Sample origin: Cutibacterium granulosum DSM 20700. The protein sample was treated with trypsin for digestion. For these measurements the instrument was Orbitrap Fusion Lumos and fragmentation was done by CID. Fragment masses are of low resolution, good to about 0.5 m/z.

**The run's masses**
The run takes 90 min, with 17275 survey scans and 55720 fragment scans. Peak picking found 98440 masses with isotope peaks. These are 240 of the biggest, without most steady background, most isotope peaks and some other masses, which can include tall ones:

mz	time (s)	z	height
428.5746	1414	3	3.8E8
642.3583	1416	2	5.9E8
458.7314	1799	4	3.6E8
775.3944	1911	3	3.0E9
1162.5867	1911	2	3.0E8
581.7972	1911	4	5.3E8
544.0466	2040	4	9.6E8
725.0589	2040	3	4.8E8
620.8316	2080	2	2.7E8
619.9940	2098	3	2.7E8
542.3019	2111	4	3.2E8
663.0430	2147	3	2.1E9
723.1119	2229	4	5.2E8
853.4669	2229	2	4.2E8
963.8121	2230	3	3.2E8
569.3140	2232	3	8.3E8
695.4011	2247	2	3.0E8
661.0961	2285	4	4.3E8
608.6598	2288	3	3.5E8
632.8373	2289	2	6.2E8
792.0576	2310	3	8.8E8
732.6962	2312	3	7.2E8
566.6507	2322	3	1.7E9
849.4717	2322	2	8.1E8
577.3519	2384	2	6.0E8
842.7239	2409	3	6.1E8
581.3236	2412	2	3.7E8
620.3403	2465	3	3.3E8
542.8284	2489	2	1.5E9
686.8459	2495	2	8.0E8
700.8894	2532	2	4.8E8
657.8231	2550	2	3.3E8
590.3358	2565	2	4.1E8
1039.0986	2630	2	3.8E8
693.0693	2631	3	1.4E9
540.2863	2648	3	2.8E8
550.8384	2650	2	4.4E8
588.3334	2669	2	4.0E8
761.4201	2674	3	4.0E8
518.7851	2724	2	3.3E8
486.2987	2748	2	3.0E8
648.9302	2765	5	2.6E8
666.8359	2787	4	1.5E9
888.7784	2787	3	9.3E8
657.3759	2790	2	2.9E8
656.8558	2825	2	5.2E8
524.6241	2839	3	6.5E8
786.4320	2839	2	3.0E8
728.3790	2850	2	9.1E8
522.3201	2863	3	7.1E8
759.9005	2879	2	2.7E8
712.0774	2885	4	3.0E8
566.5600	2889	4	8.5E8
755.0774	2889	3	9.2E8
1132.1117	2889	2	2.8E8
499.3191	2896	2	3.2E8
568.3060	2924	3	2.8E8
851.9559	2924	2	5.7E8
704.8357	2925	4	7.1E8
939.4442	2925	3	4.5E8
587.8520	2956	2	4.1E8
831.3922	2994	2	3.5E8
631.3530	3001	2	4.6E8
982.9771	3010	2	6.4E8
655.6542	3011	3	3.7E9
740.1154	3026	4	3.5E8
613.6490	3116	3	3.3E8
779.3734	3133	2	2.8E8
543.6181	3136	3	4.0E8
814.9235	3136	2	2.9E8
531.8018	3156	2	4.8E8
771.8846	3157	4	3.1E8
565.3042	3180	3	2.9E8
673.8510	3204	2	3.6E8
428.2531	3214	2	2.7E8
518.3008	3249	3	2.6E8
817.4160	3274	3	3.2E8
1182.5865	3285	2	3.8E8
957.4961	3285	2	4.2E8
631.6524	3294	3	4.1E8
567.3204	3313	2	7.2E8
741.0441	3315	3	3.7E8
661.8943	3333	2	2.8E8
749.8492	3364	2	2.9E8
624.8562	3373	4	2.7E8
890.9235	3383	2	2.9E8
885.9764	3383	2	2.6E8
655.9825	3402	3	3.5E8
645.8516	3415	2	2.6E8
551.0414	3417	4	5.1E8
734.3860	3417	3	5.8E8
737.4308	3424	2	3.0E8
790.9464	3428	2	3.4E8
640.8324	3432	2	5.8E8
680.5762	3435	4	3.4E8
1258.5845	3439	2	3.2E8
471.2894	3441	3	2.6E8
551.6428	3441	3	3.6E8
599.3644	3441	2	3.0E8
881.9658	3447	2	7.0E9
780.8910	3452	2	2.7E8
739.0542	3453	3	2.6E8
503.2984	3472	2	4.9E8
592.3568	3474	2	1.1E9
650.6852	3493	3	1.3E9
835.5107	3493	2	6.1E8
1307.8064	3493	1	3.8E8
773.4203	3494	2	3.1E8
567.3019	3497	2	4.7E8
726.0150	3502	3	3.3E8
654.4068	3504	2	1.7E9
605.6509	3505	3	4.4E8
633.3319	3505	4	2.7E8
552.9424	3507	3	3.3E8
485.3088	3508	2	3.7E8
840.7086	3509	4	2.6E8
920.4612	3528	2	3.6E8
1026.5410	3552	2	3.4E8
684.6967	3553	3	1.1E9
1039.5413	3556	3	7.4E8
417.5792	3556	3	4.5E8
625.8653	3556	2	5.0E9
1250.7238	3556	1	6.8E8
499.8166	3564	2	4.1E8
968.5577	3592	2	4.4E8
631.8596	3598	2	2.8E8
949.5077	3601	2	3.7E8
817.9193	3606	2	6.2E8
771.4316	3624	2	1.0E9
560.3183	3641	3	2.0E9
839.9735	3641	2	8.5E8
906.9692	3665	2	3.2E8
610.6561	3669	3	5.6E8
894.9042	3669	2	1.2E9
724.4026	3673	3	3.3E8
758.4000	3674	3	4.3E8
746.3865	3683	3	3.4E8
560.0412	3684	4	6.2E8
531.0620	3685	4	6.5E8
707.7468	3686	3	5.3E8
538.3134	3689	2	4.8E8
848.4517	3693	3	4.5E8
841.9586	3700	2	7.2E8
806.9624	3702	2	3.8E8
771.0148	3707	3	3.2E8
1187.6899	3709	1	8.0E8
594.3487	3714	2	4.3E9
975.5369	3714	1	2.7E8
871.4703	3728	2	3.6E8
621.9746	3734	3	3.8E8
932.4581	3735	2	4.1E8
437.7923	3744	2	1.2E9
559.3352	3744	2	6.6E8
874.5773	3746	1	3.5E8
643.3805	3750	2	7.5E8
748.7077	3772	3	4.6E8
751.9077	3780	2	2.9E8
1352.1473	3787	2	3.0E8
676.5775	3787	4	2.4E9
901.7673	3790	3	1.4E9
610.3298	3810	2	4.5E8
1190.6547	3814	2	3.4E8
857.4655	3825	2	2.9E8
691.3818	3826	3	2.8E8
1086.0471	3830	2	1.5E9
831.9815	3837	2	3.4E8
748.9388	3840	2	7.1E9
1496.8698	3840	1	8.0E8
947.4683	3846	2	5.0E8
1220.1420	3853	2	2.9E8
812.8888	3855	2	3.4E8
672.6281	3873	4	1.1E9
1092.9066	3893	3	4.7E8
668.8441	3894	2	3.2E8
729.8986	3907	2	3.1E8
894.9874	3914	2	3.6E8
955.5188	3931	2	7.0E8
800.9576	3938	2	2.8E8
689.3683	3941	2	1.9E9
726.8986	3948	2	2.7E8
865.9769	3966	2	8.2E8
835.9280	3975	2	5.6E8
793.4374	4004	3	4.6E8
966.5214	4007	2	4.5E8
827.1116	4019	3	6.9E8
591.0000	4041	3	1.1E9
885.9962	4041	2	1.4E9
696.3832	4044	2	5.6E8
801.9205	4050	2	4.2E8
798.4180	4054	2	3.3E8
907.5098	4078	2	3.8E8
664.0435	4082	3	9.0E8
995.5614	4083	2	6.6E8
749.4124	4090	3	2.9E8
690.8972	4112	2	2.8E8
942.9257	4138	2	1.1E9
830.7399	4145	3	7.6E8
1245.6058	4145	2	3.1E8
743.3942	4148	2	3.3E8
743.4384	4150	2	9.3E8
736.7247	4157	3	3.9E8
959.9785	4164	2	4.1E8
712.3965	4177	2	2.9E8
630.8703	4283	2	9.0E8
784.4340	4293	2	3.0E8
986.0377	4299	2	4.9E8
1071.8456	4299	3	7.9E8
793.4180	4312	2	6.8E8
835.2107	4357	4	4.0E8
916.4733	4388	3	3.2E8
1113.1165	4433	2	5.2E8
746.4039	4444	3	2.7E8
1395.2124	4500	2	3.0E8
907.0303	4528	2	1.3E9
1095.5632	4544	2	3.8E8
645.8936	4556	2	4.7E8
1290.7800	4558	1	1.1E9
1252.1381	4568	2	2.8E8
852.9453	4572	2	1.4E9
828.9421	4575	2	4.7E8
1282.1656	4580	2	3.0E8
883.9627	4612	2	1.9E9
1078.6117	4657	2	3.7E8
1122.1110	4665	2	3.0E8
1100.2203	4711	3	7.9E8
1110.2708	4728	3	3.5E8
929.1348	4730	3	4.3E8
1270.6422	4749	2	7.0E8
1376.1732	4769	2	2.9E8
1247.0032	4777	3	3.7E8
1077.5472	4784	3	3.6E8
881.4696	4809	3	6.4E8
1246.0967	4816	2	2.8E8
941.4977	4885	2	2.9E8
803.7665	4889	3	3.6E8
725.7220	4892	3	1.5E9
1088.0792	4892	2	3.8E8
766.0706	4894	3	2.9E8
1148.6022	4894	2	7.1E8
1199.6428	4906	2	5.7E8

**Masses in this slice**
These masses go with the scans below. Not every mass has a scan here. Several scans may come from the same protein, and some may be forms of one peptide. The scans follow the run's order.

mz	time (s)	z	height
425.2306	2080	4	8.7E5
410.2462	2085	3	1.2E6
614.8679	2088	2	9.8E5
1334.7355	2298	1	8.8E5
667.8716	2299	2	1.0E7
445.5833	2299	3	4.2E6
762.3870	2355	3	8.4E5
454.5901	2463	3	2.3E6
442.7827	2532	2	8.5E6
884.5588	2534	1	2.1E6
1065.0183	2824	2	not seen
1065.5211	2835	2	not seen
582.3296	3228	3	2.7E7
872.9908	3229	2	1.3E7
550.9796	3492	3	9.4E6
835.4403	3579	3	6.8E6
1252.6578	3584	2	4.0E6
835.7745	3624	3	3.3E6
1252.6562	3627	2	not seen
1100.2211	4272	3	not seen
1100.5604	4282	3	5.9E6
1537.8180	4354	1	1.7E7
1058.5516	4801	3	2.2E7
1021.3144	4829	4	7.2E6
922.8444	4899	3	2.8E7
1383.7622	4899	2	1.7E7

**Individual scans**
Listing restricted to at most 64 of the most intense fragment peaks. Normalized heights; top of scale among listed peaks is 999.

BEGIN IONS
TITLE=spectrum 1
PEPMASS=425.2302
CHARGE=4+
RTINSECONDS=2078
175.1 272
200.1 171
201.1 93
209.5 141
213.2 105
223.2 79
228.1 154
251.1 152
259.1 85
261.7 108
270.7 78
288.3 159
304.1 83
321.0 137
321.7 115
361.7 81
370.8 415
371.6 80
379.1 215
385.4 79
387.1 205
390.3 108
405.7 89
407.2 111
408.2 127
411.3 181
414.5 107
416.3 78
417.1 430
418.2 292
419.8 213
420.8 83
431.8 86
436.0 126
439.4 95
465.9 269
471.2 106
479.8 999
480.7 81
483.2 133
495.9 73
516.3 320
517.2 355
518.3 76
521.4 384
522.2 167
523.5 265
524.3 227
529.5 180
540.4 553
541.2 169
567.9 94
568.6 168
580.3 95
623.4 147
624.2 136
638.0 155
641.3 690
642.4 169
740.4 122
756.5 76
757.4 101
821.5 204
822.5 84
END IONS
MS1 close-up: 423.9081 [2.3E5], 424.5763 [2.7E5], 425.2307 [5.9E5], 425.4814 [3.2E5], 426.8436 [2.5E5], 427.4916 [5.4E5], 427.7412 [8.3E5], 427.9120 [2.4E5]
Possible peptides:
- HIRDWIHVTDHIR (confidence 99%)
Source protein: dTDP-glucose 4,6-dehydratase (L860_06710, A0A9X5LSV8)
Fragment ions: 175.1: y1, 223.2: a2, 251.1: b2, 270.7: y4++, 288.3: y2, 370.8: y6++, 390.3: b3-NH3, 407.2: b3 or y3-H2O, 408.2: y3-NH3, 411.3: b6++, 439.4: y7++, 479.8: b7++, 495.9: y8++, 529.5: b8++, 540.4: y4, 541.2: y4 13C, 641.3: y5, 642.4: y5 13C, 740.4: y6, 821.5: b6, 822.5: b6 13C

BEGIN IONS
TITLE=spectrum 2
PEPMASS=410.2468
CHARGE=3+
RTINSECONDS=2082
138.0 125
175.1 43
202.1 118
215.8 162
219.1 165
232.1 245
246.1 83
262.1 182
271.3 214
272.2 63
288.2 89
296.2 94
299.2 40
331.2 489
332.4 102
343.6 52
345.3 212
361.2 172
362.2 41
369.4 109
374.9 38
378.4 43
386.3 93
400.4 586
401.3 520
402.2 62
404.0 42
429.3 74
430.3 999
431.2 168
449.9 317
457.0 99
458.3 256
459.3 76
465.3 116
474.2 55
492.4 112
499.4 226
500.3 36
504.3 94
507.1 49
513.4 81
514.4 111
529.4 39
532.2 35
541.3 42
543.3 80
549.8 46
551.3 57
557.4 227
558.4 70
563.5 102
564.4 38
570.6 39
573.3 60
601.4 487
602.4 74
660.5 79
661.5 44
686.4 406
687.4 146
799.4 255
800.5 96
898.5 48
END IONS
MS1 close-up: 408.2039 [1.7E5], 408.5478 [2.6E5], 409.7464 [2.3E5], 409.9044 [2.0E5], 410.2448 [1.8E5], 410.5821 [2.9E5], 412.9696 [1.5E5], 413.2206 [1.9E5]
Possible peptides:
- SEKVELIVVGR (confidence 99%)
Source protein: Universal stress protein UspA (L860_07965, A0A9X5LSZ0)
Fragment ions: 175.1: y1, 215.8: y4++, 232.1: y2, 331.2: y3, 343.6: b6++, 345.3: b3, 400.4: b7++, 430.3: y4, 431.2: y4 13C, 449.9: b8++, 499.4: b9++, 507.1: y9++, 543.3: y5, 573.3: b5, 686.4: b6, 687.4: b6 13C, 799.4: b7, 800.5: b7 13C, 898.5: b8

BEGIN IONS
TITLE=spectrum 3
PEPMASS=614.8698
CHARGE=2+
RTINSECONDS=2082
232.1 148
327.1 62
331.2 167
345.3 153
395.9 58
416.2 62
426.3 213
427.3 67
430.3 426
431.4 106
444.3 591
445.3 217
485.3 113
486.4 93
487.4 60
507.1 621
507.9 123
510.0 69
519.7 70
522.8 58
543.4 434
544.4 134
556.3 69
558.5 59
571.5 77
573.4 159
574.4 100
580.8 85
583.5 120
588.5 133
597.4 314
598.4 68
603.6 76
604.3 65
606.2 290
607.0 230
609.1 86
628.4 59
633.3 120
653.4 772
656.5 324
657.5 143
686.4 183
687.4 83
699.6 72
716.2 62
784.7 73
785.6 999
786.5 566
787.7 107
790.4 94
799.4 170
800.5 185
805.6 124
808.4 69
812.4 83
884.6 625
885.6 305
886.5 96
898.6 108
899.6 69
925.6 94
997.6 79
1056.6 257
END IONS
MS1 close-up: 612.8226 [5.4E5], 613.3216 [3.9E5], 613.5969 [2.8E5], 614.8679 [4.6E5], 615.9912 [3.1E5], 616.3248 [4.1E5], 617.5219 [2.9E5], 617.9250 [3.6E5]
Same neutral mass as scan 2, at another charge and at about the same time. Recurring here: that scan's b6, b7, b8, y2, y3, y4, y5 and y9++.
Possible peptides:
- SEKVELIVVGR (confidence 99%)
Source protein: Universal stress protein UspA (L860_07965, A0A9X5LSZ0)
Fragment ions: 232.1: y2, 327.1: b3-H2O, 331.2: y3, 345.3: b3, 416.2: a4, 426.3: b4-H2O, 430.3: y4, 431.4: y4 13C, 444.3: b4, 445.3: b4 13C, 507.1: y9++, 543.4: y5, 544.4: y5 13C, 556.3: b5-NH3, 571.5: y10++, 573.4: b5, 656.5: y6, 657.5: y6 13C, 686.4: b6, 687.4: b6 13C, 785.6: y7, 786.5: y7 13C, 799.4: b7, 884.6: y8, 885.6: y8 13C, 898.6: b8, 899.6: b8 13C, 997.6: b9

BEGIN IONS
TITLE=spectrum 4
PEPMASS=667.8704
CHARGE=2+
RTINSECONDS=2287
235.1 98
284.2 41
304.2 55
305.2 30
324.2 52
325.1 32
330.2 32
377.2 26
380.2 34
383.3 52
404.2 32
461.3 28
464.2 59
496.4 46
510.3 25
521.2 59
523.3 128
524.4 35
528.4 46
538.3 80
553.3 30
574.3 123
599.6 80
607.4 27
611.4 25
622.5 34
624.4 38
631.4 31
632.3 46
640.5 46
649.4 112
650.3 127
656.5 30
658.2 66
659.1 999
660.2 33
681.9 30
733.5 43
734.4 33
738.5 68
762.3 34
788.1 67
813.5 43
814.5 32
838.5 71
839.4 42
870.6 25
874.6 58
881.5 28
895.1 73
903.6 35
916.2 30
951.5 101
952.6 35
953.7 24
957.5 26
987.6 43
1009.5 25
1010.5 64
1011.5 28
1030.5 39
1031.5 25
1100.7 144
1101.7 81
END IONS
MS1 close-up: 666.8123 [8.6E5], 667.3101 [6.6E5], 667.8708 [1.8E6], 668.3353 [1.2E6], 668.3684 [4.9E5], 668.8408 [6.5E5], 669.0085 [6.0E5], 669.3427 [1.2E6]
Possible peptides:
- HPLLGWTAGGVAR (confidence 90%)
Source protein: Universal stress protein UspA (L860_07965, A0A9X5LSZ0)
Fragment ions: 235.1: b2, 330.2: b3-H2O, 461.3: b4, 599.6: y12++, 631.4: y7, 659.1: prec-H2O++, 874.6: y9, 987.6: y10, 1100.7: y11, 1101.7: y11 13C

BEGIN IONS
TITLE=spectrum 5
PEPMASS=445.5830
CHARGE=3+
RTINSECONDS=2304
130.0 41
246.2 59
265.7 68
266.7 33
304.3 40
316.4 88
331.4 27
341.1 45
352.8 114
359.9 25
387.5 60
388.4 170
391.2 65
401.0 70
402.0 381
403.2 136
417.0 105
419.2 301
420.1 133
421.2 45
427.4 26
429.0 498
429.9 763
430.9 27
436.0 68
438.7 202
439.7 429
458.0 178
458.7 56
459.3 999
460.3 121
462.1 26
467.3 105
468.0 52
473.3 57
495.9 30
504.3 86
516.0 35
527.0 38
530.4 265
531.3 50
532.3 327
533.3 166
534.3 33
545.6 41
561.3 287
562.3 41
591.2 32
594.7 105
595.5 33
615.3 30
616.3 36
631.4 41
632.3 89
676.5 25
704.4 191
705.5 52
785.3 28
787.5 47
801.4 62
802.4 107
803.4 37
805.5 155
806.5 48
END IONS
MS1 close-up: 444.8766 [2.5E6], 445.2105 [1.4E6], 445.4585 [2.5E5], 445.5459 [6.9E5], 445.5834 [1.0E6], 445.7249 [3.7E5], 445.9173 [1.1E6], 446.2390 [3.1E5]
Possible peptides:
- HPLLGWTAGGVAR (confidence 99%)
Source protein: Universal stress protein UspA (L860_07965, A0A9X5LSZ0)
Fragment ions: 246.2: y2, 265.7: y6++, 316.4: y7++, 352.8: b6++, 429.9: b8-H2O++, 438.7: b8++, 439.7: prec-H2O+++, 459.3: y5, 460.3: y5 13C, 467.3: b9++, 495.9: b10++, 530.4: y6, 531.3: y6 13C, 631.4: y7, 704.4: b6, 705.5: b6 13C, 787.5: b7-H2O, 805.5: b7, 806.5: b7 13C

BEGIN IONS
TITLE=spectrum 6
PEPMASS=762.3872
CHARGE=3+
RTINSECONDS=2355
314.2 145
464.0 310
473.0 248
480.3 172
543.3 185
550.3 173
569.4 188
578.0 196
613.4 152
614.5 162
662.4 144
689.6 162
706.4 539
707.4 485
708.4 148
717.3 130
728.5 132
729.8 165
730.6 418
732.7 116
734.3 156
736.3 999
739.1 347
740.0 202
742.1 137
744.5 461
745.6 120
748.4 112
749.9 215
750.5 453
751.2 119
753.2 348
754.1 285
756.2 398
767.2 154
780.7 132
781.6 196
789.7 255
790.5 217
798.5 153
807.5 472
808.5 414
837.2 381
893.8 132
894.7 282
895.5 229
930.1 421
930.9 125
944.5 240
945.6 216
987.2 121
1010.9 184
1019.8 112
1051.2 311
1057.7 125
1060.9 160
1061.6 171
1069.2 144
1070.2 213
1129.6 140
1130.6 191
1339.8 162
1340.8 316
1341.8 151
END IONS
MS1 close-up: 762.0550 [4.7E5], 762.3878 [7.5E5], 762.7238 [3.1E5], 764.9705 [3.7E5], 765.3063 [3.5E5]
Possible peptides:
- LAEIADPVVSSYPEVSC[Carbamidomethyl]HRR (confidence 75%)
Source protein: Universal stress protein UspA (L860_07965, A0A9X5LSZ0), if the peptide is right
Fragment ions: 314.2: b3, 480.3: b5-H2O, 613.4: b6, 614.5: b12-H2O++ or y16-H2O+++, 689.6: y11++, 736.3: b14++, 739.1: y12++, 837.2: y14++, 894.7: y15++, 930.1: y16++, 1051.2: y18++

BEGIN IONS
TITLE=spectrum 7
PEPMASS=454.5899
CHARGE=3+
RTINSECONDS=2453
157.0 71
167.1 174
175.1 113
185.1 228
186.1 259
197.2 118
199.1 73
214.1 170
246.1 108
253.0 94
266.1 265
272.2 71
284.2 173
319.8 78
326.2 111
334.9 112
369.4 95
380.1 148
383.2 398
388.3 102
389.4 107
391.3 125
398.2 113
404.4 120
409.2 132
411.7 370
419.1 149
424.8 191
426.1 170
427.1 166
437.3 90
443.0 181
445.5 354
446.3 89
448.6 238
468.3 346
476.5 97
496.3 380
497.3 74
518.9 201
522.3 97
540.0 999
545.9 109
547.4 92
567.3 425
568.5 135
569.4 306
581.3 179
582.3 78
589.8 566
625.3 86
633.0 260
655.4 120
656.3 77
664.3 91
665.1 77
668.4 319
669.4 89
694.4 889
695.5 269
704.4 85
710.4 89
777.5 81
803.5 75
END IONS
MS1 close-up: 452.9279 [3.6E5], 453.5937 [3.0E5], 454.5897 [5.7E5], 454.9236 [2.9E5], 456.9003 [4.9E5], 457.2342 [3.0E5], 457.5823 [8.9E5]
Possible peptides:
- PSVPEALTALHAR (confidence 90%)
Fragment ions: 167.1: b2-H2O, 175.1: y1, 185.1: b2, 246.1: y2, 266.1: b3-H2O, 284.2: b3, 334.9: y6++, 383.2: y3, 389.4: b8-H2O++, 391.3: y7++, 398.2: b8++, 424.8: b9-H2O++, 496.3: y4, 497.3: y4 13C, 540.0: y10++, 567.3: y5, 581.3: b6, 582.3: b6 13C, 589.8: y11++, 633.0: y12++, 668.4: y6, 669.4: y6 13C, 694.4: b7, 695.5: b7 13C, 777.5: b8-H2O

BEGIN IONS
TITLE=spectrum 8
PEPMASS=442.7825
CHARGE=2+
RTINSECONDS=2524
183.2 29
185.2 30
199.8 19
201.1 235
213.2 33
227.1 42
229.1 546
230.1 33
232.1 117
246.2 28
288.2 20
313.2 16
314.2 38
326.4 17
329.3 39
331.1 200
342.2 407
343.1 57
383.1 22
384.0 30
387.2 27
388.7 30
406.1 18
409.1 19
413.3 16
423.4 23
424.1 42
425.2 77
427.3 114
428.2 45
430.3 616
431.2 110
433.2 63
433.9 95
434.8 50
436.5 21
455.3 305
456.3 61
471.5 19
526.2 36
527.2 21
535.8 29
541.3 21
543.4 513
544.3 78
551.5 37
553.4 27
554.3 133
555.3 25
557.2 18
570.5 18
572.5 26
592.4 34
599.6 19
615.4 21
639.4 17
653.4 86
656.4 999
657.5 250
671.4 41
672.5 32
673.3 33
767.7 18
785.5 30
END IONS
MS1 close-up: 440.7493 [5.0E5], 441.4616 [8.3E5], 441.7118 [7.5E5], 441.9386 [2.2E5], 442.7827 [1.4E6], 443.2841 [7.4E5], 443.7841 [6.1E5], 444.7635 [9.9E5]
Compared with scan 2, the neutral mass is about 344.17 Da lighter. Shared peaks include scan 2's y2, y3, y4 and y5. Moved by the same mass: scan 2's b5 to 229.1 (b2 here), b6 to 342.2 (b3 here), b7 to 455.3 (b4 here), b8 to 554.3 (b5 here).
Possible peptides:
- VELIVVGR (confidence 99%)
Source protein: Universal stress protein UspA (L860_07965, A0A9X5LSZ0)
Fragment ions: 201.1: a2, 229.1: b2, 232.1: y2, 331.1: y3, 342.2: b3, 427.3: a4, 430.3: y4, 431.2: y4 13C, 433.9: prec-H2O++, 455.3: b4, 456.3: b4 13C, 543.4: y5, 544.3: y5 13C, 554.3: b5, 555.3: b5 13C, 653.4: b6, 656.4: y6, 657.5: y6 13C, 785.5: y7

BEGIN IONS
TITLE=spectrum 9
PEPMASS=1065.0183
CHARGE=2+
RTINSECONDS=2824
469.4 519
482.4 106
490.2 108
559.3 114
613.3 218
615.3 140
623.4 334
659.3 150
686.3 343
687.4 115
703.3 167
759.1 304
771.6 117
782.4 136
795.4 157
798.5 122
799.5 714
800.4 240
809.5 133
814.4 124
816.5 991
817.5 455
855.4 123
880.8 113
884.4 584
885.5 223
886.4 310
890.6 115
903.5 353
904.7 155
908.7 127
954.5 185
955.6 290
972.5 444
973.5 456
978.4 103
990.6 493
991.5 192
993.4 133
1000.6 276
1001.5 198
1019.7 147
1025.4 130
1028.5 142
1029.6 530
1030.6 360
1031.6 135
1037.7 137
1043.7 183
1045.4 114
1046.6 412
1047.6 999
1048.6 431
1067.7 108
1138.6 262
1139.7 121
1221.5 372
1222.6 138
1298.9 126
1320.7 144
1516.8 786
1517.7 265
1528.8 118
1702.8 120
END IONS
Possible peptides:
- LAEIADPVVSSYPEVSC[Carbamidomethyl]HR (confidence 99%)
Source protein: Universal stress protein UspA (L860_07965, A0A9X5LSZ0)
Fragment ions: 559.3: y4, 613.3: b6, 759.1: y13++, 809.5: b8, 816.5: y14++, 884.4: y7, 885.5: y7 13C, 890.6: b9-H2O, 908.7: b9 or y16++, 1047.6: y8, 1048.6: y8 13C, 1221.5: y10, 1222.6: y10 13C, 1320.7: y11, 1516.8: y13, 1517.7: y13 13C, 1702.8: y15

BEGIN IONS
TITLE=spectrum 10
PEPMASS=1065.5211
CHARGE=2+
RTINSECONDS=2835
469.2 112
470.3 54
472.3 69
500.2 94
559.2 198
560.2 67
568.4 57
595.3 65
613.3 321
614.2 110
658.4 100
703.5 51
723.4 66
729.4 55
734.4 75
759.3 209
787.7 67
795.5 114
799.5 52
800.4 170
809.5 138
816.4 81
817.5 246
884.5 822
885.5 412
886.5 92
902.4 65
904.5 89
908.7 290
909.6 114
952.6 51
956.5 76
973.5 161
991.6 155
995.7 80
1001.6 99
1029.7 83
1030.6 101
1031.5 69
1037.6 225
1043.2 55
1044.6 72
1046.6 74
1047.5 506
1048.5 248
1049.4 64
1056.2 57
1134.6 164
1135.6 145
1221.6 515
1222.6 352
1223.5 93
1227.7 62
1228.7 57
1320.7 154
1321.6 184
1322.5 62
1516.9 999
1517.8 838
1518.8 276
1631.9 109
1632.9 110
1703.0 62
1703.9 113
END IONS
Possible peptides:
- LAEIADPVVSSYPEVSC[Carbamidomethyl]HR isolated at M+1 (confidence 99%)
Source protein: Universal stress protein UspA (L860_07965, A0A9X5LSZ0)
Fragment ions: 472.3: y3, 559.2: y4, 560.2: y4 13C, 595.3: b6-H2O, 613.3: b6, 614.2: b6 13C, 658.4: y5, 809.5: b8, 816.4: y14++, 884.5: y7, 885.5: y7 13C, 908.7: y16++ or b9, 995.7: b10, 1047.5: y8, 1048.5: y8 13C, 1056.2: prec-H2O++, 1134.6: y9, 1135.6: y9 13C, 1221.6: y10, 1222.6: y10 13C, 1227.7: b12-H2O, 1320.7: y11, 1516.9: y13, 1517.8: y13 13C, 1631.9: y14, 1632.9: y14 13C, 1703.0: y15

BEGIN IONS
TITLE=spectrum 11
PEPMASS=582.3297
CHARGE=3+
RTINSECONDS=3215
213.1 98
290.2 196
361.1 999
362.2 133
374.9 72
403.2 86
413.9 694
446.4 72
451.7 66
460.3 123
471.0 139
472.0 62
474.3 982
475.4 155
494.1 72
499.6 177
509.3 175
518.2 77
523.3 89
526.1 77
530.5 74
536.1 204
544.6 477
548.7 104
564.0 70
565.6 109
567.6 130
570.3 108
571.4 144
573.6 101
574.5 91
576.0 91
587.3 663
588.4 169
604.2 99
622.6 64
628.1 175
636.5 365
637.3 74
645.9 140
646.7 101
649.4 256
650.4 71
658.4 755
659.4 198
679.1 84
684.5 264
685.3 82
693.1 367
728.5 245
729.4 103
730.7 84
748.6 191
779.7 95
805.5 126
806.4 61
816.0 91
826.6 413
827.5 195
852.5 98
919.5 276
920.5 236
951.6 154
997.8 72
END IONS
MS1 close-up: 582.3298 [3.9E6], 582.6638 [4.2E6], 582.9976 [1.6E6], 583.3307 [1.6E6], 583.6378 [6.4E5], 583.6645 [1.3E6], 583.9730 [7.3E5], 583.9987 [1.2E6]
Possible peptides:
- IHGEVIVGNPAALLADR (confidence 99%)
Source protein: Universal stress protein UspA (L860_07965, A0A9X5LSZ0)
Fragment ions: 290.2: y2, 361.1: y3, 362.2: y3 13C, 374.9: b7++, 403.2: b8++, 413.9: y8++, 460.3: b9++, 471.0: y9++, 474.3: y4, 475.4: y4 13C, 544.6: b11++, 548.7: y11++, 587.3: y5, 588.4: y5 13C, 636.5: b13++, 649.4: b6, 650.4: b6 13C, 658.4: y6, 659.4: y6 13C, 693.1: b14++, 728.5: b15++, 729.4: y7, 805.5: b8, 806.4: b8 13C, 826.6: y8, 827.5: y8 13C, 919.5: b9

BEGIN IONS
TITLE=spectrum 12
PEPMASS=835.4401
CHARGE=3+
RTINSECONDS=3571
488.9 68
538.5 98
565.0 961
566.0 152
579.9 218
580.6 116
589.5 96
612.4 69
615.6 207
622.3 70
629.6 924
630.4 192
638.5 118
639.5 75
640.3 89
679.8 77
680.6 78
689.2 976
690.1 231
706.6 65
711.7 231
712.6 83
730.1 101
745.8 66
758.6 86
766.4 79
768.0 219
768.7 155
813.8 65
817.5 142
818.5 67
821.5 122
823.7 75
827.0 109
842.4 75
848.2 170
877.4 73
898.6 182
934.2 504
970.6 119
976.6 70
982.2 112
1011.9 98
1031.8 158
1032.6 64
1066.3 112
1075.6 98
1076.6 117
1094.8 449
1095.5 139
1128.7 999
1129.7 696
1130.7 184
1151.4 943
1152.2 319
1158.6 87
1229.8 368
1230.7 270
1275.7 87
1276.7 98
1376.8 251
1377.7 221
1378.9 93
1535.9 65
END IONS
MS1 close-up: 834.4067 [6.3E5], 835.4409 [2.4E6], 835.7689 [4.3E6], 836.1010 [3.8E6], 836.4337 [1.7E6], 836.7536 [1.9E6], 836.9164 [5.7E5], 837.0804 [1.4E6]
Possible peptides:
- RYDAELEVVTVTPPLPAGATGGYK (confidence 90%)
Source protein: Universal stress protein UspA (L860_07965, A0A9X5LSZ0)
Fragment ions: 488.9: b8++, 538.5: b9++, 565.0: y12++, 615.6: y13++, 638.5: b11++, 689.2: b12++, 821.5: y9, 842.4: b15++, 877.4: b7, 976.6: b8, 1075.6: b9, 1128.7: y12, 1129.7: y12 13C, 1158.6: b10-H2O, 1229.8: y13, 1230.7: y13 13C, 1275.7: b11, 1376.8: b12, 1377.7: b12 13C

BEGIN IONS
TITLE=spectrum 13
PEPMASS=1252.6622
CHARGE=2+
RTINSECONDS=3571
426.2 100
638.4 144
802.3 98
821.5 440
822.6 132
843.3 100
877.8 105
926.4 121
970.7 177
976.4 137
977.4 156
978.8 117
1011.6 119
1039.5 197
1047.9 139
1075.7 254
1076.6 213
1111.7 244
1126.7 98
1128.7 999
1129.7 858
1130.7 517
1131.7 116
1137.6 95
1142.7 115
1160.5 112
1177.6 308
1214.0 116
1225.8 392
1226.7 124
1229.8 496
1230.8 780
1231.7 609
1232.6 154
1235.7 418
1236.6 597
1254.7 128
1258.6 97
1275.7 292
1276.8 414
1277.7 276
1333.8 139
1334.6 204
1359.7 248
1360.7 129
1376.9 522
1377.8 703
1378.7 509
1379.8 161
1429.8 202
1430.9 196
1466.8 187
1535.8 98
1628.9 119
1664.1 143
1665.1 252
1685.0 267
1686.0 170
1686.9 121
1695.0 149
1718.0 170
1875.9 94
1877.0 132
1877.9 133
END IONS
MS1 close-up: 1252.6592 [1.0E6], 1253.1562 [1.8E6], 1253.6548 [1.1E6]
The same neutral mass as scan 12, at another charge and at about the same time. Shared peaks include scan 12's b9, b11, b12, y9, y12 and y13.
Possible peptides:
- RYDAELEVVTVTPPLPAGATGGYK (confidence 90%)
Source protein: Universal stress protein UspA (L860_07965, A0A9X5LSZ0)
Fragment ions: 821.5: y9, 822.6: y9 13C, 1075.7: b9, 1076.6: b9 13C, 1111.7: y12-NH3, 1128.7: y12, 1129.7: y12 13C, 1229.8: y13, 1258.6: b11-NH3, 1275.7: b11, 1359.7: b12-NH3, 1360.7: b12-NH3 13C, 1376.9: b12, 1429.8: y15, 1430.9: y15 13C

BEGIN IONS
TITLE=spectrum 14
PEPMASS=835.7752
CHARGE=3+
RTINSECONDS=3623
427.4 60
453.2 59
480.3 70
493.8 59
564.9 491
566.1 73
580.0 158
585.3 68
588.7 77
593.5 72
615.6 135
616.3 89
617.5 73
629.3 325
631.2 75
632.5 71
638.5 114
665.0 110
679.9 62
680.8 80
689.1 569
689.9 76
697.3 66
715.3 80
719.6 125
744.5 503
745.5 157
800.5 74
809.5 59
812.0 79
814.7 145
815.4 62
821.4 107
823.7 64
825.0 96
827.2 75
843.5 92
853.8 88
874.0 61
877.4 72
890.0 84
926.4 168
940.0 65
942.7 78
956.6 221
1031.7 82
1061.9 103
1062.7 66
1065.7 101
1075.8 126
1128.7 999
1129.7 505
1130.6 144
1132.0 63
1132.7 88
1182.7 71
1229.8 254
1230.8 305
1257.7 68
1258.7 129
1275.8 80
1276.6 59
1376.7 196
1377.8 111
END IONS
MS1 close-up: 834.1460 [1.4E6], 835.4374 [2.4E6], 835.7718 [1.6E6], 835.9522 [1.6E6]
Possible peptides:
- RYDAELEVVTVTPPLPAGATGGYK isolated at M+1 (confidence 90%)
Source protein: Universal stress protein UspA (L860_07965, A0A9X5LSZ0)
Fragment ions: 564.9: y12++, 615.6: y13++, 638.5: b11++, 665.0: y14++, 689.1: b12++, 814.7: y17++, 821.4: y9, 877.4: b7, 926.4: b17++ or y19-H2O++, 1031.7: y11, 1075.8: b9, 1128.7: y12, 1129.7: y12 13C, 1229.8: y13, 1257.7: b11-H2O, 1258.7: b11-NH3, 1275.8: b11, 1276.6: b11 13C, 1376.7: b12, 1377.8: b12 13C

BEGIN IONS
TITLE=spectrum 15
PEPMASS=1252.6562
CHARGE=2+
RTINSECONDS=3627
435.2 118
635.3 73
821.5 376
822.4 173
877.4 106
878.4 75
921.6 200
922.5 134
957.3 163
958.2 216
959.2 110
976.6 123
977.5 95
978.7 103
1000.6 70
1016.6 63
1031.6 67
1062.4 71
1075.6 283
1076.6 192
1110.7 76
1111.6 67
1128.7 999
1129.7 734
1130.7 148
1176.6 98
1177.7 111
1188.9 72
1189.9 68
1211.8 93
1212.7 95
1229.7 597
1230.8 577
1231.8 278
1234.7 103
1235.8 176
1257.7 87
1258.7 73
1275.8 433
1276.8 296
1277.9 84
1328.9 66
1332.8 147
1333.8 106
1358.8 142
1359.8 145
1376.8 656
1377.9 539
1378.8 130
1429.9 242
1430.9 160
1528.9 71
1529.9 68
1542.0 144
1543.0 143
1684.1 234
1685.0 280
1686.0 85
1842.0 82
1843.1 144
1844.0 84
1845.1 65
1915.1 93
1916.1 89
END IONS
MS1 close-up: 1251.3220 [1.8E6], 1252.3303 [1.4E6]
Same neutral mass as scan 12, at another charge. The peaks in common include scan 12's b7, b8, b9, b11, b12, y9, y12 and y13.
Possible peptides:
- RYDAELEVVTVTPPLPAGATGGYK (confidence 90%)
Source protein: Universal stress protein UspA (L860_07965, A0A9X5LSZ0)
Fragment ions: 435.2: b3, 635.3: b5, 821.5: y9, 822.4: y9 13C, 877.4: b7, 878.4: b7 13C, 976.6: b8, 977.5: b8 13C, 1031.6: y11, 1075.6: b9, 1076.6: b9 13C, 1110.7: y12-H2O, 1128.7: y12, 1129.7: y12 13C, 1176.6: b10, 1211.8: y13-H2O, 1212.7: y13-NH3, 1229.7: y13, 1230.8: y13 13C, 1257.7: b11-H2O, 1275.8: b11, 1276.8: b11 13C, 1328.9: y14, 1358.8: b12-H2O, 1359.8: b12-NH3, 1376.8: b12, 1377.9: b12 13C, 1429.9: y15, 1430.9: y15 13C, 1528.9: y16, 1529.9: y16 13C, 1684.1: b15, 1685.0: b15 13C

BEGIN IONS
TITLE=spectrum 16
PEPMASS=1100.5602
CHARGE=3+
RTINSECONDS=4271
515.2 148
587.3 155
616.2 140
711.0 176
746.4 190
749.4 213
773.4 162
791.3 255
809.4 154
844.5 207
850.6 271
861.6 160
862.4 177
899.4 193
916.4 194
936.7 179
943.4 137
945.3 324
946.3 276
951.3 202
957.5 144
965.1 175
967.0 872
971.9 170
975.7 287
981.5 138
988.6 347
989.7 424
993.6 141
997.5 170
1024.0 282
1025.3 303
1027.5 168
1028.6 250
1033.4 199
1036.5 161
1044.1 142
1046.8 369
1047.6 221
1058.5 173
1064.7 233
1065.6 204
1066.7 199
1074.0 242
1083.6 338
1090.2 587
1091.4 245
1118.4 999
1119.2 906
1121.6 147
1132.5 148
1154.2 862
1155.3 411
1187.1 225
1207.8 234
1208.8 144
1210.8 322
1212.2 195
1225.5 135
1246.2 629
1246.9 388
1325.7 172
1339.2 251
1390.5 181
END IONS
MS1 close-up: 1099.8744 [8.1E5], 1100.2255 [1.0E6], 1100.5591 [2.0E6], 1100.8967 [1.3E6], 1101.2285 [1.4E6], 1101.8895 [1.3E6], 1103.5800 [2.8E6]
Possible peptides:
- MFVGSTSVAIAGMASC[Carbamidomethyl]PVIVISQ[Deamidated]AATPHPVGDK (confidence 80%)
Source protein: Universal stress protein UspA (L860_07965, A0A9X5LSZ0), if the peptide is right
Fragment ions: 515.2: y5, 711.0: y14++, 746.4: y22+++, 749.4: y7, 809.4: b8, 850.6: y8, 862.4: b9-H2O, 945.3: y18++, 993.6: b10, 1046.8: b21++, 1064.7: b11, 1090.2: y21++ or b22++, 1118.4: y22++, 1121.6: y11 or b12, 1154.2: y23++, 1210.8: y24++, 1225.5: b25++, 1246.2: y25++, 1339.2: y27++

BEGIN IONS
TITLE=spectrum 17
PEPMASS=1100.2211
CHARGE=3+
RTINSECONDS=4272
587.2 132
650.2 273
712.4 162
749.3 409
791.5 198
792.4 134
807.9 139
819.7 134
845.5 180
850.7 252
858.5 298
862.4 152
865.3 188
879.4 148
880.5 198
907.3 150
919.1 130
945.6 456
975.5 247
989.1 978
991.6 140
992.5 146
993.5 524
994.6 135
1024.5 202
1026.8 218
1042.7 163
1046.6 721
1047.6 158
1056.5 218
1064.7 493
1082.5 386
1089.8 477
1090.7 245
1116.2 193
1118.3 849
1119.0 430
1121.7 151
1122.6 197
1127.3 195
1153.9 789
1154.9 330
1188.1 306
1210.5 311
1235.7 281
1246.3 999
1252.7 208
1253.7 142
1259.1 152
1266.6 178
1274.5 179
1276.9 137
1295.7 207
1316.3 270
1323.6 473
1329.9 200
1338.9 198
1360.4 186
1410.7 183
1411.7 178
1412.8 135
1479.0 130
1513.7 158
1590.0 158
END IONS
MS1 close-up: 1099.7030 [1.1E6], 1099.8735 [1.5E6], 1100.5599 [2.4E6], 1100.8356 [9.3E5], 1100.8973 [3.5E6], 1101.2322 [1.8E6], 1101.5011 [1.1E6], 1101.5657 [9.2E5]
Possible peptides:
- MFVGSTSVAIAGMASC[Carbamidomethyl]PVIVISQAATPHPVGDK (confidence 90%)
Source protein: Universal stress protein UspA (L860_07965, A0A9X5LSZ0)
Fragment ions: 749.3: y7, 850.7: y8, 862.4: b9-H2O, 865.3: y17++, 880.5: b9, 975.5: b10-H2O or y10-NH3, 992.5: y10, 993.5: b10, 994.6: b10 13C, 1024.5: y20++, 1046.6: b21++, 1064.7: b11, 1089.8: y21++, 1118.3: y22++, 1121.7: b12, 1153.9: y23++ or b23++, 1210.5: y24++, 1252.7: b13, 1253.7: b13 13C, 1266.6: b26-H2O++, 1323.6: b14, 1338.9: y27++, 1410.7: b15, 1411.7: b15 13C

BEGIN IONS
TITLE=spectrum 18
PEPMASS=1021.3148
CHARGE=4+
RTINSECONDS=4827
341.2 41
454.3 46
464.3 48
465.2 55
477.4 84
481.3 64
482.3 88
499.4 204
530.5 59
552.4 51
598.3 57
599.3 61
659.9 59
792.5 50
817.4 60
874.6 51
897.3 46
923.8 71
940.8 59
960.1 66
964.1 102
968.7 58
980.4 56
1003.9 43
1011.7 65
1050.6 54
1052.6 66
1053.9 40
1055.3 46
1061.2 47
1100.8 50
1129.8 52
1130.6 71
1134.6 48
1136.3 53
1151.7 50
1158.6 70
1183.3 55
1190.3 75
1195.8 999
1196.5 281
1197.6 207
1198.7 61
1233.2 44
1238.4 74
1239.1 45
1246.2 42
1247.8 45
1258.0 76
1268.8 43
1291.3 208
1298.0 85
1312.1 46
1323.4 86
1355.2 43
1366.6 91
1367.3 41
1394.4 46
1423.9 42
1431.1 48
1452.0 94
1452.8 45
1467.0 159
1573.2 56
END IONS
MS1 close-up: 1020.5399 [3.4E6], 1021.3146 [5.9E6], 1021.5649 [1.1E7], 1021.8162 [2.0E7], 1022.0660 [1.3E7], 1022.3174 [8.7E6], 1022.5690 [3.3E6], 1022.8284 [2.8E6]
Possible peptides:
- VLTGQPVDELVSLSETVDQLIIGVNKHPLLGWTAGGVAR (confidence 90%)
Source protein: Universal stress protein UspA (L860_07965, A0A9X5LSZ0)
Fragment ions: 481.3: b5-H2O, 482.3: b5-NH3, 499.4: b5, 530.5: y6, 817.4: y8, 874.6: y9, 1052.6: b10, 1134.6: b11-NH3, 1151.7: b11, 1366.6: y26++

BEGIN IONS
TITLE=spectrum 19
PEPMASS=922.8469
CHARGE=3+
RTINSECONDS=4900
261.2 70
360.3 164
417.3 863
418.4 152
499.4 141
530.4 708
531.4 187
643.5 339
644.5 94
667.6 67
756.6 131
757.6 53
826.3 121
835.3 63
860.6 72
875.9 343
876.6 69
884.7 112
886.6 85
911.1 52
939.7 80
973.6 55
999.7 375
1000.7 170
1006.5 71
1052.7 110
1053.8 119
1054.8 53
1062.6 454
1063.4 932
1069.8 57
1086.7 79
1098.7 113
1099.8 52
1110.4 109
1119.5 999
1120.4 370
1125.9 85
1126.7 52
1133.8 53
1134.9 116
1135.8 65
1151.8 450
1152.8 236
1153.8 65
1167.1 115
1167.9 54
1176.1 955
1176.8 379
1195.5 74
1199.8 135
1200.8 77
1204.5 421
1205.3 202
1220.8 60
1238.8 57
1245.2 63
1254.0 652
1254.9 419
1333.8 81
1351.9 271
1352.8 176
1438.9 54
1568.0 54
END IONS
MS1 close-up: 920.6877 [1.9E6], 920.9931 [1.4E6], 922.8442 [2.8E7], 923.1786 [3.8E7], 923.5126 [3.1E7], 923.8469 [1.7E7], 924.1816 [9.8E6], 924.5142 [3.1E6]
Compared with scan 18, this peptide measures about 1315.71 Da lighter. Recurring here: scan 18's b5, b10 and b11.
Possible peptides:
- VLTGQPVDELVSLSETVDQLIIGVNK (confidence 99%)
Source protein: Universal stress protein UspA (L860_07965, A0A9X5LSZ0)
Fragment ions: 261.2: y2, 360.3: y3, 417.3: y4, 418.4: y4 13C, 499.4: b5, 530.4: y5, 531.4: y5 13C, 643.5: y6, 644.5: y6 13C, 756.6: y7, 757.6: y7 13C, 826.3: b16-H2O++, 835.3: b16++, 875.9: b17-H2O++, 884.7: y8 or b17++, 939.7: b9, 999.7: y9, 1000.7: y9 13C, 1052.7: b10, 1053.8: b20-H2O++, 1062.6: b20++, 1098.7: y10, 1099.8: y10 13C, 1110.4: b21-H2O++, 1119.5: b21++, 1125.9: y21-H2O++, 1133.8: b11-H2O, 1134.9: y21++, 1151.8: b11, 1152.8: b11 13C, 1176.1: b22++, 1195.5: b23-H2O++, 1199.8: y11, 1200.8: y11 13C, 1204.5: b23++, 1220.8: b12-H2O, 1238.8: b12, 1254.0: b24++, 1333.8: b13-H2O, 1351.9: b13, 1352.8: b13 13C, 1438.9: b14, 1568.0: b15

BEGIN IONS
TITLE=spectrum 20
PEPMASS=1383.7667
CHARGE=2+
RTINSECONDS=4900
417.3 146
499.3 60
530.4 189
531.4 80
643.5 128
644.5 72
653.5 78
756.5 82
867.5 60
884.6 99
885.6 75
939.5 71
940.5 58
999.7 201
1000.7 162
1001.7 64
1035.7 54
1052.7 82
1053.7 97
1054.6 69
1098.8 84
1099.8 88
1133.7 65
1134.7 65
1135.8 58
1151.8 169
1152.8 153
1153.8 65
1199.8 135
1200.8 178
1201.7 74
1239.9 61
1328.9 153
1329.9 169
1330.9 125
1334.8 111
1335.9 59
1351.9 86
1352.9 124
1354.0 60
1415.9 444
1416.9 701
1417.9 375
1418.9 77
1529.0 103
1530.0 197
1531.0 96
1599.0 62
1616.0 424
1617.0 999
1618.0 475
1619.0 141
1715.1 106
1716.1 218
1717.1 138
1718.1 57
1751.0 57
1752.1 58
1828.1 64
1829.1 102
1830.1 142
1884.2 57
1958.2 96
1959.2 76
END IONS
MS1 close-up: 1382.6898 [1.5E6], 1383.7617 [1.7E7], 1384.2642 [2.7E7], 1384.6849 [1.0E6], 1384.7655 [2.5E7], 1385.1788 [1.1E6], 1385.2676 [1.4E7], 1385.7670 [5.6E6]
Same neutral mass as scan 19, at another charge and at about the same time. Shared peaks include scan 19's b13, y4, y5, y6, y7, y9, y10 and y11.
Possible peptides:
- VLTGQPVDELVSLSETVDQLIIGVNK (confidence 99%)
Source protein: Universal stress protein UspA (L860_07965, A0A9X5LSZ0)
Fragment ions: 417.3: y4, 499.3: b5, 530.4: y5, 531.4: y5 13C, 643.5: y6, 756.5: y7, 867.5: y8-NH3, 884.6: y8, 939.5: b9, 999.7: y9, 1000.7: y9 13C, 1035.7: b10-NH3, 1052.7: b10, 1098.8: y10, 1133.7: b11-H2O, 1151.8: b11, 1152.8: b11 13C, 1199.8: y11, 1328.9: y12, 1334.8: b13-NH3, 1335.9: b13-NH3 13C, 1351.9: b13, 1415.9: y13, 1529.0: y14, 1599.0: y15-NH3, 1616.0: y15, 1715.1: y16, 1751.0: b17-NH3, 1752.1: b17-NH3 13C, 1828.1: y17

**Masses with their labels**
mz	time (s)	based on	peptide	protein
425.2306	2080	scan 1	HIRDWIHVTDHIR	dTDP-glucose 4,6-dehydratase (A0A9X5LSV8)
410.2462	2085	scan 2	SEKVELIVVGR	Universal stress protein UspA (A0A9X5LSZ0)
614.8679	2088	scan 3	SEKVELIVVGR	Universal stress protein UspA (A0A9X5LSZ0)
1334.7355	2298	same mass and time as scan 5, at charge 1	HPLLGWTAGGVAR	Universal stress protein UspA (A0A9X5LSZ0)
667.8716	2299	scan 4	HPLLGWTAGGVAR	Universal stress protein UspA (A0A9X5LSZ0)
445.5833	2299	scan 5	HPLLGWTAGGVAR	Universal stress protein UspA (A0A9X5LSZ0)
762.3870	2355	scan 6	LAEIADPVVSSYPEVSC[Carbamidomethyl]HRR (uncertain)	Universal stress protein UspA (A0A9X5LSZ0), if the peptide is right
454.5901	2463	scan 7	PSVPEALTALHAR	-
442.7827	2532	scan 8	VELIVVGR	Universal stress protein UspA (A0A9X5LSZ0)
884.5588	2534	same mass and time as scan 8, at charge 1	VELIVVGR	Universal stress protein UspA (A0A9X5LSZ0)
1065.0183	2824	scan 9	LAEIADPVVSSYPEVSC[Carbamidomethyl]HR	Universal stress protein UspA (A0A9X5LSZ0)
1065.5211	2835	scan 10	LAEIADPVVSSYPEVSC[Carbamidomethyl]HR isolated at M+1	Universal stress protein UspA (A0A9X5LSZ0)
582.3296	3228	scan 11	IHGEVIVGNPAALLADR	Universal stress protein UspA (A0A9X5LSZ0)
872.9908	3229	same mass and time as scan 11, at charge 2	IHGEVIVGNPAALLADR	Universal stress protein UspA (A0A9X5LSZ0)
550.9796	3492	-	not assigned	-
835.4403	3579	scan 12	RYDAELEVVTVTPPLPAGATGGYK	Universal stress protein UspA (A0A9X5LSZ0)
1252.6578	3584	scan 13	RYDAELEVVTVTPPLPAGATGGYK	Universal stress protein UspA (A0A9X5LSZ0)
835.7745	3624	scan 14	RYDAELEVVTVTPPLPAGATGGYK isolated at M+1	Universal stress protein UspA (A0A9X5LSZ0)
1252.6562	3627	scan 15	RYDAELEVVTVTPPLPAGATGGYK	Universal stress protein UspA (A0A9X5LSZ0)
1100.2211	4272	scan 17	MFVGSTSVAIAGMASC[Carbamidomethyl]PVIVISQAATPHPVGDK	Universal stress protein UspA (A0A9X5LSZ0)
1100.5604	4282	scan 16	MFVGSTSVAIAGMASC[Carbamidomethyl]PVIVISQ[Deamidated]AATPHPVGDK (uncertain)	Universal stress protein UspA (A0A9X5LSZ0), if the peptide is right
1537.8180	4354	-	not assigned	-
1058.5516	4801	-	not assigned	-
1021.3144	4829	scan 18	VLTGQPVDELVSLSETVDQLIIGVNKHPLLGWTAGGVAR	Universal stress protein UspA (A0A9X5LSZ0)
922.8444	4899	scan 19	VLTGQPVDELVSLSETVDQLIIGVNK	Universal stress protein UspA (A0A9X5LSZ0)
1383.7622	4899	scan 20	VLTGQPVDELVSLSETVDQLIIGVNK	Universal stress protein UspA (A0A9X5LSZ0)

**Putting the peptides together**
- Scans 2, 3, 4, 5, 8, 9, 10, 11, 12, 13, 14, 15, 17, 18, 19 and 20: 9 peptides of Universal stress protein UspA (L860_07965, A0A9X5LSZ0). These scans cover residues 87-114, 123-155, 181-204, 221-239 and 241-279 of its 293 residues. Scans 6 and 16 may belong here too.